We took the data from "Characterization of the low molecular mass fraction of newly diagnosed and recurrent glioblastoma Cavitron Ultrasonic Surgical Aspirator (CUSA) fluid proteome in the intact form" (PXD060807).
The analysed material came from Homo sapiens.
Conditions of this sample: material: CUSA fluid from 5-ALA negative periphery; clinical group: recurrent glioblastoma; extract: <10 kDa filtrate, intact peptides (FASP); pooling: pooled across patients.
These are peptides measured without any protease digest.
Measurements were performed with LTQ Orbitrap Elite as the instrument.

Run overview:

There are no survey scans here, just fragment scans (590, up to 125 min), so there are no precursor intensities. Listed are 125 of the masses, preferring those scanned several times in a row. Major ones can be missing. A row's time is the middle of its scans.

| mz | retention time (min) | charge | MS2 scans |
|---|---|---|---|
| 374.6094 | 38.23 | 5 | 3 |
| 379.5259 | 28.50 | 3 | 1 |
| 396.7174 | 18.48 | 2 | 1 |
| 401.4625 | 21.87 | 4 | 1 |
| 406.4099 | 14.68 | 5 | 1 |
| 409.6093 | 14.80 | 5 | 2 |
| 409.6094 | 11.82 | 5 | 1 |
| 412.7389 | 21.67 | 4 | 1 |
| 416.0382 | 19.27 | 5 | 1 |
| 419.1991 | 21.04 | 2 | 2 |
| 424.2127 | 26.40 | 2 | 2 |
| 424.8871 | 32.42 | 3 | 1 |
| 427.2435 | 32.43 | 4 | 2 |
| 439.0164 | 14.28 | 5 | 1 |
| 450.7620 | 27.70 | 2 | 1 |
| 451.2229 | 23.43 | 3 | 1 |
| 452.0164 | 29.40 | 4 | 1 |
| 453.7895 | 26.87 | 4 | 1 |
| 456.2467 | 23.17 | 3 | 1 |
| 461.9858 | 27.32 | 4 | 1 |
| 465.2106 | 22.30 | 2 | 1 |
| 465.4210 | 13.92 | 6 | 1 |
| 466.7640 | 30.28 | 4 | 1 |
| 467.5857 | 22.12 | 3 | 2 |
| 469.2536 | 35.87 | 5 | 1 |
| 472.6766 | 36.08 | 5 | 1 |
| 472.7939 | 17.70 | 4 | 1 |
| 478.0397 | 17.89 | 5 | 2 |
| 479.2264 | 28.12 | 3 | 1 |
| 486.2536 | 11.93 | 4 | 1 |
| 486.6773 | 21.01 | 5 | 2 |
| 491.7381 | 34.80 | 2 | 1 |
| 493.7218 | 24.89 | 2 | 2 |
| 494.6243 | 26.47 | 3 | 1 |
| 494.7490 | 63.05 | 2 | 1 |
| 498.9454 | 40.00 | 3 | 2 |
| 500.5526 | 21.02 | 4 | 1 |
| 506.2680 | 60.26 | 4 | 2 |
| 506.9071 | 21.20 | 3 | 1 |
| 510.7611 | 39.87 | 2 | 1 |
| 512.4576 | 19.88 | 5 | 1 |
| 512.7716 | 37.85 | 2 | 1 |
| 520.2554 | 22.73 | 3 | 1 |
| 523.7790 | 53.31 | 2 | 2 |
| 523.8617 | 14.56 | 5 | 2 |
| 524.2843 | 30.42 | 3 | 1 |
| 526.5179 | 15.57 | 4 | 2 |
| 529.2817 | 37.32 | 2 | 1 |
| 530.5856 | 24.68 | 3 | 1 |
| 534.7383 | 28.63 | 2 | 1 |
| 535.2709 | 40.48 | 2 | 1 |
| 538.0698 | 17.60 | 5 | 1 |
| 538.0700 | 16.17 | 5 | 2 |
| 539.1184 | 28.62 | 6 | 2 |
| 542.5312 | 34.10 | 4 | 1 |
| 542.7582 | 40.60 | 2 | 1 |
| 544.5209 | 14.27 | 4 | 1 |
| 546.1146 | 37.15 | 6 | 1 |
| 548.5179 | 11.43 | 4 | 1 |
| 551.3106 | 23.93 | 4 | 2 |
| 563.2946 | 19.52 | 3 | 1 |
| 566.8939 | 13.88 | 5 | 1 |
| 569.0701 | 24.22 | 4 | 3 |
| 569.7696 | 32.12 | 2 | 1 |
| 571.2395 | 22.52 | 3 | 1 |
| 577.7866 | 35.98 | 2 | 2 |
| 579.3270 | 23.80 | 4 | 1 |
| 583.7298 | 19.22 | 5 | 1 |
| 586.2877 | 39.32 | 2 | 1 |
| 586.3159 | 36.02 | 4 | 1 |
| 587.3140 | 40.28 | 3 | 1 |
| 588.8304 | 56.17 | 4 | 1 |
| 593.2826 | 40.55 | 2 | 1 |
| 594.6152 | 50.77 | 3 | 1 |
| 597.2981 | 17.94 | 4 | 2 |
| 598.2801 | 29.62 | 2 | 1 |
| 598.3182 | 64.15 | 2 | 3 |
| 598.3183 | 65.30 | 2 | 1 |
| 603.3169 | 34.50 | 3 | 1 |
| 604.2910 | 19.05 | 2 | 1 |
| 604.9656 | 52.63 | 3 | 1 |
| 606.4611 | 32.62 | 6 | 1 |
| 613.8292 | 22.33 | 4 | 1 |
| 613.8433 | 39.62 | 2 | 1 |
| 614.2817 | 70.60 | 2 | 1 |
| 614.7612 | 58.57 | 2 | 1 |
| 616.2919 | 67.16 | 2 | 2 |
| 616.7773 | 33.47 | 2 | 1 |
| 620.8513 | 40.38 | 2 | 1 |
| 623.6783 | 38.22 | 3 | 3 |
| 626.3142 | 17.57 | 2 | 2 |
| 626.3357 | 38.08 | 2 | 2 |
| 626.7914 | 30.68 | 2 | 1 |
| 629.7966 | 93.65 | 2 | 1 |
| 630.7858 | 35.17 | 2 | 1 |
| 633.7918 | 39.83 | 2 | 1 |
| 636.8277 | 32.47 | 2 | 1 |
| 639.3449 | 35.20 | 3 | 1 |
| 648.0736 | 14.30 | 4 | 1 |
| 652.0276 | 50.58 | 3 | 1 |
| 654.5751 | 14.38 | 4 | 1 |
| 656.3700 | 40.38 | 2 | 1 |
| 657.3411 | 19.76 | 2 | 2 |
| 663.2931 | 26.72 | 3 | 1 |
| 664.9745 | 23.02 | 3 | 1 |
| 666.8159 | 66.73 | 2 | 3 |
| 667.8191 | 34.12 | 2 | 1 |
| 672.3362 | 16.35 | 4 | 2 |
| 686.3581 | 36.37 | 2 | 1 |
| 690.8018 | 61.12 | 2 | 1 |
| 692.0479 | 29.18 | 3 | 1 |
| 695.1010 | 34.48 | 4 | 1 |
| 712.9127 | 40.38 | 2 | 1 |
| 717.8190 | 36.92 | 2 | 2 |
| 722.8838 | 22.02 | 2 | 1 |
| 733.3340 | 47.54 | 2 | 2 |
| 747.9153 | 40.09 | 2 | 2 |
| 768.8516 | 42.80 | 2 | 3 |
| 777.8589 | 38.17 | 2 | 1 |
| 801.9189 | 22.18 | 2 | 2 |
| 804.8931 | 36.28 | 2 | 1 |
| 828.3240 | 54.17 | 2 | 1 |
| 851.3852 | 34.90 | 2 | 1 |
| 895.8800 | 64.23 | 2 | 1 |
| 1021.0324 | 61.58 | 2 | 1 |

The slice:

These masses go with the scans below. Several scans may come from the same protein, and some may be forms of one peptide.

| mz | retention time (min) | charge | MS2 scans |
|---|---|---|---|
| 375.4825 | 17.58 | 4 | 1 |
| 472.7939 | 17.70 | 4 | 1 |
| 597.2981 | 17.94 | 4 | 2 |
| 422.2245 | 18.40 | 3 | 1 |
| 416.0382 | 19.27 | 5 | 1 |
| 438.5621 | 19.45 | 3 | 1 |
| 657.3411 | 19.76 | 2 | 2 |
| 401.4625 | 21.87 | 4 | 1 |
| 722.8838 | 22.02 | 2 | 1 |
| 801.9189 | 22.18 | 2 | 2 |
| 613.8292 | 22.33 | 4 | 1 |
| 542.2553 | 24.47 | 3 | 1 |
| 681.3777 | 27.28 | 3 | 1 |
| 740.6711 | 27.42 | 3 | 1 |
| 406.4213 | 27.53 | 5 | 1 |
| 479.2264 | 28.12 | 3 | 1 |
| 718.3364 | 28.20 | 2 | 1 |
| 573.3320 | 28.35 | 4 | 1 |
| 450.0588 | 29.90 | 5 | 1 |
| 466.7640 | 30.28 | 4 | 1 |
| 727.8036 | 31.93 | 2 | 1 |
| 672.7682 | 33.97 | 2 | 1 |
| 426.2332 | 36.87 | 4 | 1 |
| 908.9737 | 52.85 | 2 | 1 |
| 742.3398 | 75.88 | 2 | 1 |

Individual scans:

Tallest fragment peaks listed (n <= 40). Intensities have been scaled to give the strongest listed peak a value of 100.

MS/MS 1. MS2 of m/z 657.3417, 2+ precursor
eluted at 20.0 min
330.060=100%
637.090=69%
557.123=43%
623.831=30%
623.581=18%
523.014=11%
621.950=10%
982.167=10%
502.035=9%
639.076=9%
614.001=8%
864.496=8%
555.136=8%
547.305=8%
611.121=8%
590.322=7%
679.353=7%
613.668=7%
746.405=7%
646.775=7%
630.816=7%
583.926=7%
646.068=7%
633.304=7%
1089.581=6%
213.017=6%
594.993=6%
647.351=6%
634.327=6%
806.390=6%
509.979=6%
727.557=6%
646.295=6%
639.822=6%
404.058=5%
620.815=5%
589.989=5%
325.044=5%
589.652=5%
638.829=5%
Putative peptide: SHAIVKEVTQSD, 90%
Assigned peaks: 806.390 y7+, 1089.581 y10+, 864.496 b8+, 547.305 b10++

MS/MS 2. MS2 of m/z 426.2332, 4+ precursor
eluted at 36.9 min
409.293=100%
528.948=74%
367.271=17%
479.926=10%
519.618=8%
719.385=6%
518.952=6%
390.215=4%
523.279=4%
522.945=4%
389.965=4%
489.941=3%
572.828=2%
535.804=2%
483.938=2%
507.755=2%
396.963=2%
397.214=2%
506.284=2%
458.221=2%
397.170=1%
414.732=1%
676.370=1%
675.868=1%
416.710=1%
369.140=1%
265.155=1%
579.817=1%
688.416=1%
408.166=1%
Putative peptide: FSETGAGKHVPRAVFV, 90%
Assigned peaks: 265.155 y2+, 688.416 y6+, 489.941 y14+++, 518.952 y15+++, 458.221 b9++, 507.755 b10++, 719.385 b14++, 479.926 b14+++, 528.948 b15+++

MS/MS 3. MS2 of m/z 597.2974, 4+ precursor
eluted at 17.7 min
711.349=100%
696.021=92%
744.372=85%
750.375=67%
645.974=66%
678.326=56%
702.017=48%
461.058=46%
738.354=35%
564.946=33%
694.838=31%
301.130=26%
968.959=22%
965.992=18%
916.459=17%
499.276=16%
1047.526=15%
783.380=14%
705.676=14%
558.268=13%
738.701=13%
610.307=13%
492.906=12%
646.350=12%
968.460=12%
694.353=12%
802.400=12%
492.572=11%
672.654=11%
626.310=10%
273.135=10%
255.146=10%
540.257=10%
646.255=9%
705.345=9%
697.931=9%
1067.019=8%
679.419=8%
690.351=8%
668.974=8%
Putative peptide: HYGSLPQKSHGRTQDENPVVH, 99%
Assigned peaks: 255.146 y2+, 694.353 y6+, 626.310 y11++, 694.838 y12++, 738.354 y13++, 492.572 y13+++, 802.400 y14++, 610.307 y16+++, 696.021 y19+++, 750.375 y20+++, 301.130 b2+, 558.268 b5+, 783.380 b7+, 564.946 b15+++, 968.460 b17++, 645.974 b17+++, 678.326 b18+++, 711.349 b19+++, 744.372 b20+++, 540.257 b5-H2O+, 273.135 a2+, 492.906 y13+++ isotope, 968.959 b17++ isotope

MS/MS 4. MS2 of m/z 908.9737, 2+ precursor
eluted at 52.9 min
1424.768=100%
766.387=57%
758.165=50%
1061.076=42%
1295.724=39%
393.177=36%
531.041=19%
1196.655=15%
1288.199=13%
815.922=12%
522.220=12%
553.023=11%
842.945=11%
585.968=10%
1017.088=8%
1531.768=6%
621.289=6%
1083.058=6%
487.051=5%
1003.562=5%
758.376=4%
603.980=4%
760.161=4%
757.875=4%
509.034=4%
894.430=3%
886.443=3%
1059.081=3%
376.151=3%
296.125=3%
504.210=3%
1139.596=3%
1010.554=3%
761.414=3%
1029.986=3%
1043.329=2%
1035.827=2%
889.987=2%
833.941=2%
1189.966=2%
Putative peptide: SVVPSPKVSDTVVEPYN, 90%
Assigned peaks: 296.125 y2+, 393.177 y3+, 522.220 y4+, 621.289 y5+, 1531.768 y14+, 766.387 y14++, 815.922 y15++, 1196.655 b12+, 1295.724 b13+, 1424.768 b14+, 761.414 b15++, 842.945 b16++, 376.151 y3-NH3+, 504.210 y4-H2O+, 757.875 y14-NH3++, 833.941 b16-H2O++, 758.376 y14-NH3++ isotope

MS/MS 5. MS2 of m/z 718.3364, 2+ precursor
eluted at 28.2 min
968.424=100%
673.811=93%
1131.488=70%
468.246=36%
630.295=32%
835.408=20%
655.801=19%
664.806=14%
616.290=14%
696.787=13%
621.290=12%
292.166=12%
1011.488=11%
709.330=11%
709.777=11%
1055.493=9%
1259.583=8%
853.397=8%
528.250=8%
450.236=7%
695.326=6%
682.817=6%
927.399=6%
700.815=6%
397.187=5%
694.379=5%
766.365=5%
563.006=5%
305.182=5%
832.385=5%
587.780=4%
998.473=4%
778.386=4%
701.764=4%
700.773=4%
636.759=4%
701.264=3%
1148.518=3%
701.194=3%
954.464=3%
Putative peptide: GFGYGGRASDYKSA, 99%
Assigned peaks: 305.182 y3+, 468.246 y4+, 954.464 y9+, 1011.488 y10+, 587.780 y11++, 616.290 y12++, 695.326 b7+, 766.365 b8+, 853.397 b9+, 968.424 b10+, 1131.488 b11+, 1259.583 b12+, 630.295 b12++, 673.811 b13++, 450.236 y4-H2O+, 621.290 b12-H2O++, 664.806 b13-H2O++, 709.330 parent-H2O++, 292.166 int YK

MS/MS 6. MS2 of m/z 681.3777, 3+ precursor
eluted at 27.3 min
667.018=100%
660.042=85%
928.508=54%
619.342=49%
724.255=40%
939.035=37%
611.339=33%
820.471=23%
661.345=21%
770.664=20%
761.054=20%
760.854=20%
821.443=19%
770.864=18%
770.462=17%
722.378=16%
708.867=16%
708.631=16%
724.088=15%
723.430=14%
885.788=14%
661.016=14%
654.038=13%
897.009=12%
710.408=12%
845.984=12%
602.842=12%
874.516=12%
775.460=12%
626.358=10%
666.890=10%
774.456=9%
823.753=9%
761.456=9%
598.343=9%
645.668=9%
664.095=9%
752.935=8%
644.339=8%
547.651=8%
Putative peptide: SVSEGHLKRNIVVKTVEM(ox), 99%
Assigned peaks: 722.378 y6+, 821.443 y7+, 602.842 y10++, 666.890 y11++, 723.430 y12++, 820.471 y14++, 928.508 y16++, 619.342 y16+++, 611.339 b11++, 710.408 b13++, 774.456 b14++, 874.516 b16++, 939.035 b17++, 660.042 parent-CH4SO+++

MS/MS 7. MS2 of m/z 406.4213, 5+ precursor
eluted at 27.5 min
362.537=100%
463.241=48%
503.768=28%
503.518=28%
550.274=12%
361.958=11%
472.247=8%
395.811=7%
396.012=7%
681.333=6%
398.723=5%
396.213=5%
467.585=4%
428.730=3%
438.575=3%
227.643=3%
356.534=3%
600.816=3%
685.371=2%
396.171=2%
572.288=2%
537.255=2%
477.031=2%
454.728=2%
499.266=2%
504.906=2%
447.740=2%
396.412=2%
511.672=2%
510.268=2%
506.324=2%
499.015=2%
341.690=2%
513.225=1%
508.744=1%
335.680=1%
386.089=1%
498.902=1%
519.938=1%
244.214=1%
Putative peptide: QIRETSLDTKSVSEGHLK, 90%
Assigned peaks: 227.643 y4++, 335.680 y6++, 428.730 y8++, 362.537 y10+++, 600.816 y11++, 438.575 y12+++, 467.585 y13+++, 472.247 b8++, 510.268 b4-NH3+, 463.241 b8-H2O++

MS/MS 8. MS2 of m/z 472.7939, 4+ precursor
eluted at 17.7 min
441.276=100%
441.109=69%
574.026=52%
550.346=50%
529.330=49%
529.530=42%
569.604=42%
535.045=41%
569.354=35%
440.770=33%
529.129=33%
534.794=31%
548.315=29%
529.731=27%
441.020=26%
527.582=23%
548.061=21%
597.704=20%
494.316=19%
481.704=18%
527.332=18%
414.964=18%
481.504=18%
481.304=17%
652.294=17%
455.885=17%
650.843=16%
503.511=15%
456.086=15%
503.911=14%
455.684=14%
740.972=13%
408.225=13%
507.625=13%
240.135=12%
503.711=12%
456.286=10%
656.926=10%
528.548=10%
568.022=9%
Putative peptide: PAAPAPAEKTPVKKKARK, 90%
Assigned peaks: 656.926 y11++, 740.972 y13++, 494.316 y13+++, 550.346 y15+++, 574.026 y16+++, 597.704 y17+++, 240.135 b3+, 408.225 b5+

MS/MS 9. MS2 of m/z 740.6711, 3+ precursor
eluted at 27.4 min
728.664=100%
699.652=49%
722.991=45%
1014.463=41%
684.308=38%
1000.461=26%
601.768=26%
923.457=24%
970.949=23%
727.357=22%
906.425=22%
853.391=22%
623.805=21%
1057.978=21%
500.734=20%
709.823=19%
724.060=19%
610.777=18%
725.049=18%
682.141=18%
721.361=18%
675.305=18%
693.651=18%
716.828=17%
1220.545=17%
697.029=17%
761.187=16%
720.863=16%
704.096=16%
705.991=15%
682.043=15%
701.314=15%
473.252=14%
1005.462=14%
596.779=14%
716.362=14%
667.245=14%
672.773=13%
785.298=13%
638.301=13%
Putative peptide: SETESRGSESGIFTNTKESSS, 90%
Assigned peaks: 638.301 y6+, 853.391 y8+, 1000.461 y9+, 500.734 y9++, 1220.545 b12+, 610.777 b12++, 684.308 b13++, 906.425 b17++, 970.949 b18++, 1014.463 b19++, 1057.978 b20++, 601.768 b12-H2O++, 675.305 b13-H2O++, 1005.462 b19-H2O++

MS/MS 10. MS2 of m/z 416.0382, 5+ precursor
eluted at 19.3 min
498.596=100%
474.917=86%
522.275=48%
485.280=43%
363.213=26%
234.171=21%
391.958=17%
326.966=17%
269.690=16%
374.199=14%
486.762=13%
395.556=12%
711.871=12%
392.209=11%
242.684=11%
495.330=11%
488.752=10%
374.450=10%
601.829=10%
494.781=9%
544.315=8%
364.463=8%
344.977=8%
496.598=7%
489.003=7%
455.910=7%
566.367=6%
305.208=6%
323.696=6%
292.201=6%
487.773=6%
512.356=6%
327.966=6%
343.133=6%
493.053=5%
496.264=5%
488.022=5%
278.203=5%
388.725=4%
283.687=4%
Putative peptide: KKALAAAGYDVEKNNSRIK, 90%
Assigned peaks: 494.781 y8++, 544.315 y9++, 363.213 y9+++, 601.829 y10++, 455.910 y11+++, 711.871 y12++, 474.917 y12+++, 498.596 y13+++, 522.275 y14+++, 512.356 b5+, 292.201 b6++, 495.330 b5-NH3+, 566.367 b6-NH3+, 283.687 b6-NH3++, 486.762 b10-NH3++

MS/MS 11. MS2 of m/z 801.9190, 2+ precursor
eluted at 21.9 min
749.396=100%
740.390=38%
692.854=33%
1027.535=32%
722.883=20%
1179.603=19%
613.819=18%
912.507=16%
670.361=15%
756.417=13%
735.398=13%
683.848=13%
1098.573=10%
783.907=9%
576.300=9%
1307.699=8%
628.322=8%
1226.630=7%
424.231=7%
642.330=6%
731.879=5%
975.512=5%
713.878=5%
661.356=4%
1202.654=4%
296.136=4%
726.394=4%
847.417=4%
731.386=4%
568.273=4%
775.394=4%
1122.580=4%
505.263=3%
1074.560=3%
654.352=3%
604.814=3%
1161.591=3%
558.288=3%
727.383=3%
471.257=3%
Putative peptide: SAHKGFKGVDAQGTLS, 99%
Assigned peaks: 505.263 y5+, 576.300 y6+, 847.417 y9+, 975.512 y10+, 1122.580 y11+, 1179.603 y12+, 1307.699 y13+, 654.352 y13++, 722.883 y14++, 296.136 b3+, 424.231 b4+, 628.322 b6+, 756.417 b7+, 912.507 b9+, 1027.535 b10+, 1098.573 b11+, 1226.630 b12+, 613.819 b12++, 642.330 b13++, 692.854 b14++, 749.396 b15++, 558.288 y6-H2O+, 1161.591 y12-H2O+, 713.878 y14-H2O++, 604.814 b12-H2O++, 683.848 b14-H2O++, 740.390 b15-H2O++

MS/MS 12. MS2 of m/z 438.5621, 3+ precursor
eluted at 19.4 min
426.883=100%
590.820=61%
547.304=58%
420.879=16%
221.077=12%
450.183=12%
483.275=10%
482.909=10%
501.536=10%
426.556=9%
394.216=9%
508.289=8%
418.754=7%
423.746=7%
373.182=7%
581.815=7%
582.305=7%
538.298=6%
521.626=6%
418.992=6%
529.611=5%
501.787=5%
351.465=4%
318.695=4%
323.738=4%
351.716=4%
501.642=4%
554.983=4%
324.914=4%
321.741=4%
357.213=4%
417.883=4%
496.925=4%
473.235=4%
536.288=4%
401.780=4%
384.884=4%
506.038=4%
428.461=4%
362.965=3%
Putative peptide: SHAIVKEVTQSD, 99%
Assigned peaks: 221.077 y2+, 450.183 y4+, 508.289 b5+, 318.695 b6++, 483.275 b9++, 547.304 b10++, 590.820 b11++, 536.288 y10-H2O++, 423.746 b8-H2O++, 538.298 b10-H2O++, 581.815 b11-H2O++, 582.305 b11-NH3++, 357.213 int VKE

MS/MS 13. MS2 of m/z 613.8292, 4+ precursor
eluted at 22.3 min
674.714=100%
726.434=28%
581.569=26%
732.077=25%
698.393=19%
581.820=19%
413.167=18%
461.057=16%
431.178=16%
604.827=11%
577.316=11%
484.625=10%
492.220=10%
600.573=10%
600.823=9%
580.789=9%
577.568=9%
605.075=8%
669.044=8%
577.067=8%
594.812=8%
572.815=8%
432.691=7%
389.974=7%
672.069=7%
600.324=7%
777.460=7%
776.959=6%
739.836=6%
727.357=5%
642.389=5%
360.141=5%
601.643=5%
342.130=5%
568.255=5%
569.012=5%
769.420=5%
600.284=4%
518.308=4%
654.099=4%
Putative peptide: (ac)-SETAPAETATPAPVEKSPAKKKAT, 90%
Assigned peaks: 642.389 y12++, 726.434 y14++, 484.625 y14+++, 776.959 y15++, 518.308 y15+++, 674.714 y20+++, 698.393 y21+++, 732.077 y22+++, 581.569 y23++++, 360.141 b3+, 431.178 b4+, 342.130 b3-H2O+, 413.167 b4-H2O+, 581.820 y23++++ isotope, 777.460 y15++ isotope

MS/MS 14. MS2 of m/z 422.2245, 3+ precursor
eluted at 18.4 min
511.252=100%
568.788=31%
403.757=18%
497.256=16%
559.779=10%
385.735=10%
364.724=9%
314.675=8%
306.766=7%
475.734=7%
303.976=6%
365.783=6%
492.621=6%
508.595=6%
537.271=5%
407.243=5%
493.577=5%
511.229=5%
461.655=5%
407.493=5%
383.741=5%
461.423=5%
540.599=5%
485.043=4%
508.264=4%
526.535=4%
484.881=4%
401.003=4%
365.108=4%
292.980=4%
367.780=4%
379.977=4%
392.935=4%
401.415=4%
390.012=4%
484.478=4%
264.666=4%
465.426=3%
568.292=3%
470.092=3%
Putative peptide: GRFFGGDRGAPK, 90%
Assigned peaks: 264.666 y5++, 508.264 b4+, 475.734 b9++, 511.252 b10++, 559.779 b11++

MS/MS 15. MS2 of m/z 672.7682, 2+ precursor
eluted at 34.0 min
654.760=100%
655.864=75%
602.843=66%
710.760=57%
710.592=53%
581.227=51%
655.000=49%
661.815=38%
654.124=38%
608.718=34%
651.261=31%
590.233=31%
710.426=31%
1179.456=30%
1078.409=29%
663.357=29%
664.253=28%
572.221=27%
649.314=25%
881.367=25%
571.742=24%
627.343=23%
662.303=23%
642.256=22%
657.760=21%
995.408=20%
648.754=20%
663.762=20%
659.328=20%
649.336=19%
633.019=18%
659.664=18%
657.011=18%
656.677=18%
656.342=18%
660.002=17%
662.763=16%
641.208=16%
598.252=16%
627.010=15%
Putative peptide: SDFNSDTHSSTF, 90%
Assigned peaks: 881.367 y8+, 995.408 y9+, 571.742 y10++, 1078.409 b10+, 1179.456 b11+, 590.233 b11++, 581.227 b11-H2O++, 663.762 parent-H2O++, 664.253 parent-NH3++

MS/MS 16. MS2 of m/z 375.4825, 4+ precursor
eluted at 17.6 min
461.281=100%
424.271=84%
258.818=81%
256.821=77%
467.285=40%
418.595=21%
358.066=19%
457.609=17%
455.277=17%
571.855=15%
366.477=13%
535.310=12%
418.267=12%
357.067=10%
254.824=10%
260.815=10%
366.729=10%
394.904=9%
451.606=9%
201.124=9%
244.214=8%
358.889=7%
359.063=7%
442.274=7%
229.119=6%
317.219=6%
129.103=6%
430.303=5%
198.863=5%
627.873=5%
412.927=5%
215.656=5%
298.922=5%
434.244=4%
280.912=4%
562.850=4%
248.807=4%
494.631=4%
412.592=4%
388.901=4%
Putative peptide: VEKNNSRIKLGLK, 50% / VEKNNSRIKLGIK, 50%
I/L variants: identical fragment masses.
Assigned peaks (top candidate): 317.219 y3+, 430.303 y4+, 215.656 y4++, 571.855 y10++, 424.271 y11+++, 467.285 y12+++, 229.119 b2+, 535.310 b9++, 394.904 b10+++, 451.606 b12+++, 129.103 y1-H2O+, 562.850 y10-H2O++, 201.124 a2+

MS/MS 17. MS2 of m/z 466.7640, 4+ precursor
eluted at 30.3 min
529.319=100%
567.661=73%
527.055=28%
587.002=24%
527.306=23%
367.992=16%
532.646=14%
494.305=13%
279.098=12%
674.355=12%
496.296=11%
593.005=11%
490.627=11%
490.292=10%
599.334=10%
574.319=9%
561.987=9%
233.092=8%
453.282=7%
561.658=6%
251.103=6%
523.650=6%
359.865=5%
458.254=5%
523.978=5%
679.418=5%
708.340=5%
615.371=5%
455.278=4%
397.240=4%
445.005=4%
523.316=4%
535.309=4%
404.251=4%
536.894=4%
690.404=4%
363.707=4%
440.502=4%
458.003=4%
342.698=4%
Putative peptide: YDVEKNNSRIKLGLKS, 50% / YDVEKNNSRIKLGIKS, 50%
I/L variants: identical fragment masses.
Assigned peaks (top candidate): 404.251 y4+, 615.371 y11++, 679.418 y12++, 453.282 y12+++, 496.296 y13+++, 529.319 y14+++, 397.240 y14++++, 567.661 y15+++, 279.098 b2+, 674.355 b11++, 587.002 b15+++, 251.103 a2+

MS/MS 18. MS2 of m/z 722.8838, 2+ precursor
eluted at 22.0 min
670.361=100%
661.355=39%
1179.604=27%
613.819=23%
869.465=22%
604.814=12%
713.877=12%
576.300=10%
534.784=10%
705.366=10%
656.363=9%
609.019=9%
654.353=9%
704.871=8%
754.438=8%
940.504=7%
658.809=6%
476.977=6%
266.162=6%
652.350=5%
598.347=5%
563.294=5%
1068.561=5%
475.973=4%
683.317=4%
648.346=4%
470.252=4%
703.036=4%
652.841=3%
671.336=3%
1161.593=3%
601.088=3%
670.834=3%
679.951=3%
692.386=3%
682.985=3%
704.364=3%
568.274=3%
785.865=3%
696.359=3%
Relative to scan 11, this peptide measures about 158.07 Da lighter. The peaks in common include scan 11's y6+, y12+ and y13++. Shifted by that mass: scan 11's b4+ to 266.162 (b2+ here), b6+ to 470.252 (b4+ here), b7+ to 598.347 (b5+ here), b9+ to 754.438 (b7+ here), b10+ to 869.465 (b8+ here).
Putative peptide: HKGFKGVDAQGTLS, 99%
Assigned peaks: 576.300 y6+, 1179.604 y12+, 654.353 y13++, 266.162 b2+, 470.252 b4+, 598.347 b5+, 754.438 b7+, 869.465 b8+, 940.504 b9+, 1068.561 b10+, 534.784 b10++, 563.294 b11++, 613.819 b12++, 670.361 b13++, 1161.593 y12-H2O+, 604.814 b12-H2O++, 661.355 b13-H2O++, 713.877 parent-H2O++

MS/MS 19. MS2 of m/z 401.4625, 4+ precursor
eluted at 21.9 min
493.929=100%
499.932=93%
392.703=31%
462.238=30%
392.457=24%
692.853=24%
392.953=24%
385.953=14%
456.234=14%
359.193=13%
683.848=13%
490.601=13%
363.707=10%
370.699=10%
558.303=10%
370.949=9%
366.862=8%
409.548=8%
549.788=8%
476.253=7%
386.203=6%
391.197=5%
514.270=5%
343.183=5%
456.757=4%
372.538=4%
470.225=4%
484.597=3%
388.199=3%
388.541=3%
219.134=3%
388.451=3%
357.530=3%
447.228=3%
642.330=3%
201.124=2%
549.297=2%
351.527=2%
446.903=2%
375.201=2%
Putative peptide: SAHKGFKGVDAQGTLS, 90%
Assigned peaks: 219.134 y2+, 456.757 b9++, 514.270 b10++, 343.183 b10+++, 549.788 b11++, 366.862 b11+++, 409.548 b12+++, 642.330 b13++, 692.853 b14++, 462.238 b14+++, 499.932 b15+++, 201.124 y2-H2O+, 359.193 y4-H2O+, 683.848 b14-H2O++

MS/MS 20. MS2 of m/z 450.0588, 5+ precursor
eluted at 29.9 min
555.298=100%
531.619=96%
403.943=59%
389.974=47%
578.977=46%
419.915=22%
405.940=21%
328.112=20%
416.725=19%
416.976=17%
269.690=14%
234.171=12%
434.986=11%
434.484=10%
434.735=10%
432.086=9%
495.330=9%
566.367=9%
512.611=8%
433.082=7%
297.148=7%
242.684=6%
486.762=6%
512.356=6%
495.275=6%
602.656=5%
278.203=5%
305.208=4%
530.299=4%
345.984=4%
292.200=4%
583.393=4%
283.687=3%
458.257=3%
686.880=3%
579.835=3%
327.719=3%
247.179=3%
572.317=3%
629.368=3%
Against scan 10, the neutral mass is about 170.10 Da heavier. Shared peaks include scan 10's b5+ and b6++. Moved by the same mass, divided by the ion's charge: that scan's y8++ to 579.835 (y10++ here), y9++ to 629.368 (y11++ here), y9+++ to 419.915 (y11+++ here), y10++ to 686.880 (y12++ here), y11+++ to 512.611 (y13+++ here).
Putative peptide: KKALAAAGYDVEKNNSRIKLG, 90%
Assigned peaks: 579.835 y10++, 629.368 y11++, 419.915 y11+++, 686.880 y12++, 458.257 y12+++, 512.611 y13+++, 531.619 y14+++, 555.298 y15+++, 578.977 y16+++, 602.656 y17+++, 512.356 b5+, 583.393 b6+, 292.200 b6++, 327.719 b7++, 495.275 b10++, 495.330 b5-NH3+, 566.367 b6-NH3+, 283.687 b6-NH3++, 486.762 b10-NH3++

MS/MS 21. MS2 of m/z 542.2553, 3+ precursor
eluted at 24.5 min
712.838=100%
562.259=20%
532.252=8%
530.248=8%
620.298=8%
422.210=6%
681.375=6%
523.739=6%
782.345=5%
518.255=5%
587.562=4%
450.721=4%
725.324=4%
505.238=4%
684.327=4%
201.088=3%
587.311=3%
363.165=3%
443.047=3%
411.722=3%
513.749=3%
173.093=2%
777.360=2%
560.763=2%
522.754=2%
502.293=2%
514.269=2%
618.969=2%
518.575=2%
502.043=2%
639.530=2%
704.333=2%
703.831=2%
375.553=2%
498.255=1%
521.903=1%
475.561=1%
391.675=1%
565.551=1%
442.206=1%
Putative peptide: AEGQRPGFGYGGRASD, 99%
Assigned peaks: 505.238 y5+, 562.259 y6+, 725.324 y7+, 363.165 y7++, 782.345 y8+, 391.675 y8++, 620.298 y12++, 684.327 y13++, 712.838 y14++, 475.561 y14+++, 777.360 y15++, 518.575 y15+++, 201.088 b2+, 422.210 b8++, 450.721 b9++, 532.252 b10++, 560.763 b11++, 703.831 y14-H2O++, 442.206 b9-NH3++, 523.739 b10-NH3++, 173.093 a2+, 704.333 y14-H2O++ isotope

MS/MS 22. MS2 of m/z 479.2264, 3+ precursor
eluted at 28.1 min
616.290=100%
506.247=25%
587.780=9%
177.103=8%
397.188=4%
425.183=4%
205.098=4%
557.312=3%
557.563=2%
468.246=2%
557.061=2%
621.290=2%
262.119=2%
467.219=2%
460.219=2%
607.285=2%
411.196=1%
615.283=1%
Same neutral mass as scan 5, at another charge and at about the same time. The peaks in common include that scan's y4+, y11++ and y12++.
Putative peptide: GFGYGGRASDYKSA, 90%
Assigned peaks: 468.246 y4+, 506.247 y10++, 587.780 y11++, 616.290 y12++, 411.196 y12+++, 460.219 y13+++, 205.098 b2+, 262.119 b3+, 425.183 b4+, 607.285 y12-H2O++, 621.290 b12-H2O++, 177.103 a2+, 397.188 a4+

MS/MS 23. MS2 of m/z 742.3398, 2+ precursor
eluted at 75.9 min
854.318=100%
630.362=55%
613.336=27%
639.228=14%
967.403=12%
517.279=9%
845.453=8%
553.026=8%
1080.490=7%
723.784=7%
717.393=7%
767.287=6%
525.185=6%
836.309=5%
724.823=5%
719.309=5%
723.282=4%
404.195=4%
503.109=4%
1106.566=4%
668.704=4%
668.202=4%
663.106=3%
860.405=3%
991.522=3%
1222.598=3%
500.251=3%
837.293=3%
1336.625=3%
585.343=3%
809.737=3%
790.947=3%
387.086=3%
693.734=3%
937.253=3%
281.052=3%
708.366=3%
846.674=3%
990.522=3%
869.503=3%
Putative peptide: AANFLLSQNFDDE, 99%
Assigned peaks: 525.185 y4+, 639.228 y5+, 767.287 y6+, 854.318 y7+, 967.403 y8+, 1080.490 y9+, 404.195 b4+, 517.279 b5+, 630.362 b6+, 717.393 b7+, 845.453 b8+, 1106.566 b10+, 1336.625 b12+, 836.309 y7-H2O+, 837.293 y7-NH3+, 500.251 b5-NH3+, 613.336 b6-NH3+

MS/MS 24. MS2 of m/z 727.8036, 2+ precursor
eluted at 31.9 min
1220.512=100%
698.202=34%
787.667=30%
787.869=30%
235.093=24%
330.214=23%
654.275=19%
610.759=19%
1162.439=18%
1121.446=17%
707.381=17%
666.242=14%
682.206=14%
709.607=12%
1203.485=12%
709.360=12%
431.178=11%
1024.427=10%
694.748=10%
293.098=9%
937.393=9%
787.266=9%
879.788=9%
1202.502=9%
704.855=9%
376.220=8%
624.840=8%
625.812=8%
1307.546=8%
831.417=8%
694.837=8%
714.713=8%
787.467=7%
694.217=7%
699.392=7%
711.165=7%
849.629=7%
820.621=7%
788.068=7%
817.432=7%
Putative peptide: TEAESNM(ox)NDLVSE, 90%
Assigned peaks: 235.093 y2+, 937.393 y8+, 1024.427 y9+, 431.178 b4+, 1121.446 b10+, 1220.512 b11+, 1307.546 b12+, 1202.502 b11-H2O+, 1203.485 b11-NH3+

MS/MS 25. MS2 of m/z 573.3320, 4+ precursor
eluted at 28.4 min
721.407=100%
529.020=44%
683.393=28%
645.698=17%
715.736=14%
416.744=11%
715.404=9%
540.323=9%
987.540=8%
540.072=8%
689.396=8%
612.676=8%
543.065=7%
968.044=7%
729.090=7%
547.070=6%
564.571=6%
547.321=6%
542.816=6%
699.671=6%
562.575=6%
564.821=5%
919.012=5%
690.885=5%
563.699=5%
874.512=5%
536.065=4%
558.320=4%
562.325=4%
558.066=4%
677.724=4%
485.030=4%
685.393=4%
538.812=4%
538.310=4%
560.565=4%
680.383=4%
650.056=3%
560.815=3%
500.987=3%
Putative peptide: KNIVTPRTPPPSQGKGRGLSLS, 90%
Assigned peaks: 689.396 y7+, 874.512 y9+, 690.885 y14++, 612.676 y18+++, 968.044 y19++, 645.698 y19+++, 683.393 y20+++, 721.407 y21+++, 729.090 b21+++

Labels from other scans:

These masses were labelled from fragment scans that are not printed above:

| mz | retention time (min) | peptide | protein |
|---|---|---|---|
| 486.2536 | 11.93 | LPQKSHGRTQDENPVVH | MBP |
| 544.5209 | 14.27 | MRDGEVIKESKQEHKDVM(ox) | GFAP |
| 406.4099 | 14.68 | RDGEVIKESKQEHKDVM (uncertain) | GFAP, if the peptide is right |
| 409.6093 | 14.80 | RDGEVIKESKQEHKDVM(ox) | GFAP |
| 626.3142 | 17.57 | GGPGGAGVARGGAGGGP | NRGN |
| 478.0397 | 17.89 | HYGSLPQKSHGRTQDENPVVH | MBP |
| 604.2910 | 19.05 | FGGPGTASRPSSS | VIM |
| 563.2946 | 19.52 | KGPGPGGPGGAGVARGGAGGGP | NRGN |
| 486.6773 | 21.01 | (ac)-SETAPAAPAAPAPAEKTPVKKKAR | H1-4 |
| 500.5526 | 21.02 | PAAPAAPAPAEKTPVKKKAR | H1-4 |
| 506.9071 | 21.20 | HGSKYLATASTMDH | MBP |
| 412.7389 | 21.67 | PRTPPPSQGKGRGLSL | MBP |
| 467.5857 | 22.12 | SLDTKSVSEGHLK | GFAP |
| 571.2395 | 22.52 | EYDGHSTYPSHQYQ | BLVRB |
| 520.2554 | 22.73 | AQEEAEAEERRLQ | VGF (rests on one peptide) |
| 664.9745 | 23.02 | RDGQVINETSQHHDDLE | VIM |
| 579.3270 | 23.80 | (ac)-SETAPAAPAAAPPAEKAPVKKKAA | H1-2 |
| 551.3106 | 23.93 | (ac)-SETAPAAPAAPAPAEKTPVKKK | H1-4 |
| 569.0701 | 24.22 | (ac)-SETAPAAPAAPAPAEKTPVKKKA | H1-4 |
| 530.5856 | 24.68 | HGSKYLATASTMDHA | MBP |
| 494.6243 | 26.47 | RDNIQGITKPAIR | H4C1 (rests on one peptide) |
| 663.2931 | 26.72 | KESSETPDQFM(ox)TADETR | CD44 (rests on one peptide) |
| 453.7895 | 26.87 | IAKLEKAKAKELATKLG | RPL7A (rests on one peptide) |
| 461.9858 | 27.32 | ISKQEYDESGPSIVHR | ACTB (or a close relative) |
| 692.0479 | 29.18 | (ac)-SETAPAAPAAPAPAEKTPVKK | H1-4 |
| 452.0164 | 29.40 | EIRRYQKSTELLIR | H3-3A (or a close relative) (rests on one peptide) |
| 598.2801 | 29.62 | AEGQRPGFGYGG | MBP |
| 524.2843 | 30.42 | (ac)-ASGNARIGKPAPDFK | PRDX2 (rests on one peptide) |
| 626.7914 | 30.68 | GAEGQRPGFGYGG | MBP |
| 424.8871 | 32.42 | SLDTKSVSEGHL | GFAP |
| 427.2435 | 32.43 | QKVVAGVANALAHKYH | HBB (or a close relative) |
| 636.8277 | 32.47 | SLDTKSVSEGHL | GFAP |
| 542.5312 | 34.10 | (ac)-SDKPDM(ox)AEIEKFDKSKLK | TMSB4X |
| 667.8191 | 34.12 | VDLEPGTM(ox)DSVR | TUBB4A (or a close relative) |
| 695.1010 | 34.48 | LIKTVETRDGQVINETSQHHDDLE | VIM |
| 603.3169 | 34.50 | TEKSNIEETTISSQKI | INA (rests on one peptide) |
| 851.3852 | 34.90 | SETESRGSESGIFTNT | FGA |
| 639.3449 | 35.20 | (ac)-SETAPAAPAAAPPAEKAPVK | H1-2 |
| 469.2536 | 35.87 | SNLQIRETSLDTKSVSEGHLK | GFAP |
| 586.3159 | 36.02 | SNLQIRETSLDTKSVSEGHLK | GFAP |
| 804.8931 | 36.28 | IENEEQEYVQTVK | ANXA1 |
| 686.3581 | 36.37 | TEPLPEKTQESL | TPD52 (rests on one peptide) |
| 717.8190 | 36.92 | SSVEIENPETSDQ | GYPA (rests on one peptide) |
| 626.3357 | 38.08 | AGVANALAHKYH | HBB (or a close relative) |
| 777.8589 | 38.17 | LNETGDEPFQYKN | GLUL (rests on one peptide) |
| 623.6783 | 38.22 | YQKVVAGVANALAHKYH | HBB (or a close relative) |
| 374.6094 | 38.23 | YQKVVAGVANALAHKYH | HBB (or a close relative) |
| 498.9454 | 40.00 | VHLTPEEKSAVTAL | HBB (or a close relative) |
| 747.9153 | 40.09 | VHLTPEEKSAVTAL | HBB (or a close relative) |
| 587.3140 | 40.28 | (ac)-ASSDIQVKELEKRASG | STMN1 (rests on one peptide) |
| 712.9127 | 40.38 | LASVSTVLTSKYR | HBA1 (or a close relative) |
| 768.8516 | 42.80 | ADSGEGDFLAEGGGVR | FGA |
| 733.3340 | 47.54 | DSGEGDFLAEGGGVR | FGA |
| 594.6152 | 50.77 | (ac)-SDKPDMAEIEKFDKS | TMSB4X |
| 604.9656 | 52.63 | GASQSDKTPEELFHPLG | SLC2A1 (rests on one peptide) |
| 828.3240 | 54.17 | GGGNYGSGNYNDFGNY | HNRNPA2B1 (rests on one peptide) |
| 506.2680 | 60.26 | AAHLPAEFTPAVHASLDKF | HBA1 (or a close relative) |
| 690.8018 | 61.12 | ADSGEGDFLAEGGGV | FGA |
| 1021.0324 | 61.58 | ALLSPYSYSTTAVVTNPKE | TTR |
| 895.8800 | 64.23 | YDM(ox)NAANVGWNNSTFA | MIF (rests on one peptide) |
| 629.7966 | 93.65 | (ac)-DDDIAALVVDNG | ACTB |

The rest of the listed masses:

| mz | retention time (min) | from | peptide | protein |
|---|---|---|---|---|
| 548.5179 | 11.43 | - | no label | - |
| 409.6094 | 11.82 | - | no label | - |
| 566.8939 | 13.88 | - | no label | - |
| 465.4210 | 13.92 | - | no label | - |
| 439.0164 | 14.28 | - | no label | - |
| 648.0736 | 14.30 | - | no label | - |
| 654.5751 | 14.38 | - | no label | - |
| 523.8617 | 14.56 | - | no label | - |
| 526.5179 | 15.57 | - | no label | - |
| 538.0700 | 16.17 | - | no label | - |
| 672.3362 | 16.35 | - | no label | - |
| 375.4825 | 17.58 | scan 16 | VEKNNSRIKLGLK (I or L uncertain) | H1-4 (or a close relative) |
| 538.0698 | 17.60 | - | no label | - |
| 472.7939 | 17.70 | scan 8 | PAAPAPAEKTPVKKKARK | H1-4 |
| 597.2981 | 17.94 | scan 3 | HYGSLPQKSHGRTQDENPVVH | MBP |
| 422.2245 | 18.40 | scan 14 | GRFFGGDRGAPK | MBP |
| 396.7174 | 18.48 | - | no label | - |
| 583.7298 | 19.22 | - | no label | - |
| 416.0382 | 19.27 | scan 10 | KKALAAAGYDVEKNNSRIK | H1-4 (or a close relative) |
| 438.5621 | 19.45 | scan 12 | SHAIVKEVTQSD | NEFM |
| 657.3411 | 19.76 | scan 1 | SHAIVKEVTQSD | NEFM |
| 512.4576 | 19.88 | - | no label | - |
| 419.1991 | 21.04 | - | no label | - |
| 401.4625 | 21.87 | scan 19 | SAHKGFKGVDAQGTLS | MBP |
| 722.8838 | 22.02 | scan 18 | HKGFKGVDAQGTLS | MBP |
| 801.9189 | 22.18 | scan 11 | SAHKGFKGVDAQGTLS | MBP |
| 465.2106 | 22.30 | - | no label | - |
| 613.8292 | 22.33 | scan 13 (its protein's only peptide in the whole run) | (ac)-SETAPAETATPAPVEKSPAKKKAT | H1-5 (rests on one peptide) |
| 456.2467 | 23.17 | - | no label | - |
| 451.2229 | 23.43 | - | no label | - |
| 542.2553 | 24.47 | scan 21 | AEGQRPGFGYGGRASD | MBP |
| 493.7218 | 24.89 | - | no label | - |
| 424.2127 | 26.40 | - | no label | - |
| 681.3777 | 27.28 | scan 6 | SVSEGHLKRNIVVKTVEM(ox) | GFAP |
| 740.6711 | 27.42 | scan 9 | SETESRGSESGIFTNTKESSS | FGA |
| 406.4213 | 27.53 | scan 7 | QIRETSLDTKSVSEGHLK | GFAP |
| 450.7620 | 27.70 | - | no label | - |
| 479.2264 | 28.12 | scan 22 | GFGYGGRASDYKSA | MBP |
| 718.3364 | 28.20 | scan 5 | GFGYGGRASDYKSA | MBP |
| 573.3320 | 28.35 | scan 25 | KNIVTPRTPPPSQGKGRGLSLS | MBP |
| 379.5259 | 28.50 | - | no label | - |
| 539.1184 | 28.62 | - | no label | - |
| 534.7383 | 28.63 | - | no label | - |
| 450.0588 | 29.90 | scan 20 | KKALAAAGYDVEKNNSRIKLG | H1-4 (or a close relative) |
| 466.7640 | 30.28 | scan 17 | YDVEKNNSRIKLGLKS (I or L uncertain) | H1-4 (or a close relative) |
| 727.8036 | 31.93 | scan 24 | TEAESNM(ox)NDLVSE | TUBB4A (or a close relative) |
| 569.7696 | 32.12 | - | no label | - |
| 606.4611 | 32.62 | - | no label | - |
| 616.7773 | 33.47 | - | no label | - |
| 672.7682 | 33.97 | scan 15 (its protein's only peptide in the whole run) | SDFNSDTHSSTF | GAPDH (rests on one peptide) |
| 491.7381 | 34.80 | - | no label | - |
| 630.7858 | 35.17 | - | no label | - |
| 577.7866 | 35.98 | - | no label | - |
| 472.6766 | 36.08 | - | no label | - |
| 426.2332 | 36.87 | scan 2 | FSETGAGKHVPRAVFV | TUBA1A (or a close relative) |
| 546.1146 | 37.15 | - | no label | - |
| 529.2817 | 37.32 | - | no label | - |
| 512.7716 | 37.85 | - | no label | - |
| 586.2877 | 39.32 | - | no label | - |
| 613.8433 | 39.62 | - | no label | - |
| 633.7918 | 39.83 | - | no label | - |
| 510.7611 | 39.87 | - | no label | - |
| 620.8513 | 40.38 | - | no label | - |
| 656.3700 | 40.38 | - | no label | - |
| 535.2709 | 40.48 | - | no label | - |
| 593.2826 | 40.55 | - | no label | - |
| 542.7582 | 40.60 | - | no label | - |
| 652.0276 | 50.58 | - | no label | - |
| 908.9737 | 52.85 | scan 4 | SVVPSPKVSDTVVEPYN | TUBB4A (or a close relative) |
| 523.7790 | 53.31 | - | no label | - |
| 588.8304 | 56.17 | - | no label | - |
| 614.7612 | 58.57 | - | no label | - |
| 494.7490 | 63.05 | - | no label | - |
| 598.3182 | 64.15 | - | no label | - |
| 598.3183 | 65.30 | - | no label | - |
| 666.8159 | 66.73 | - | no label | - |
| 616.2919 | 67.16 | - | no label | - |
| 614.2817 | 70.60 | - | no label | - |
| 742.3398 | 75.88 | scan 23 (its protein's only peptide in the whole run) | AANFLLSQNFDDE | RAD23A (rests on one peptide) |

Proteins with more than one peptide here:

- Scans 3, 5, 11, 14, 18, 19, 21, 22 and 25: 7 peptides of Myelin basic protein (MBP, P02686). These scans cover residues 176-187, 202-222, 225-246 and 252-285 of its 304 residues.
- Scans 4 and 24: 2 peptides of Tubulin beta-4A chain (TUBB4A, P04350). These scans cover residues 168-184 and 409-421 of its 444 residues. Each could also come from a close relative.
- Scans 6 and 7: 2 peptides of Glial fibrillary acidic protein (GFAP, P14136). These scans cover residues 388-415 of its 432 residues.
- Scans 8, 10, 16, 17 and 20: 5 peptides of Histone H1.4 (H1-4, P10412). These scans cover residues 9-26 and 63-86 of its 219 residues. 4 of the peptides could also come from a close relative.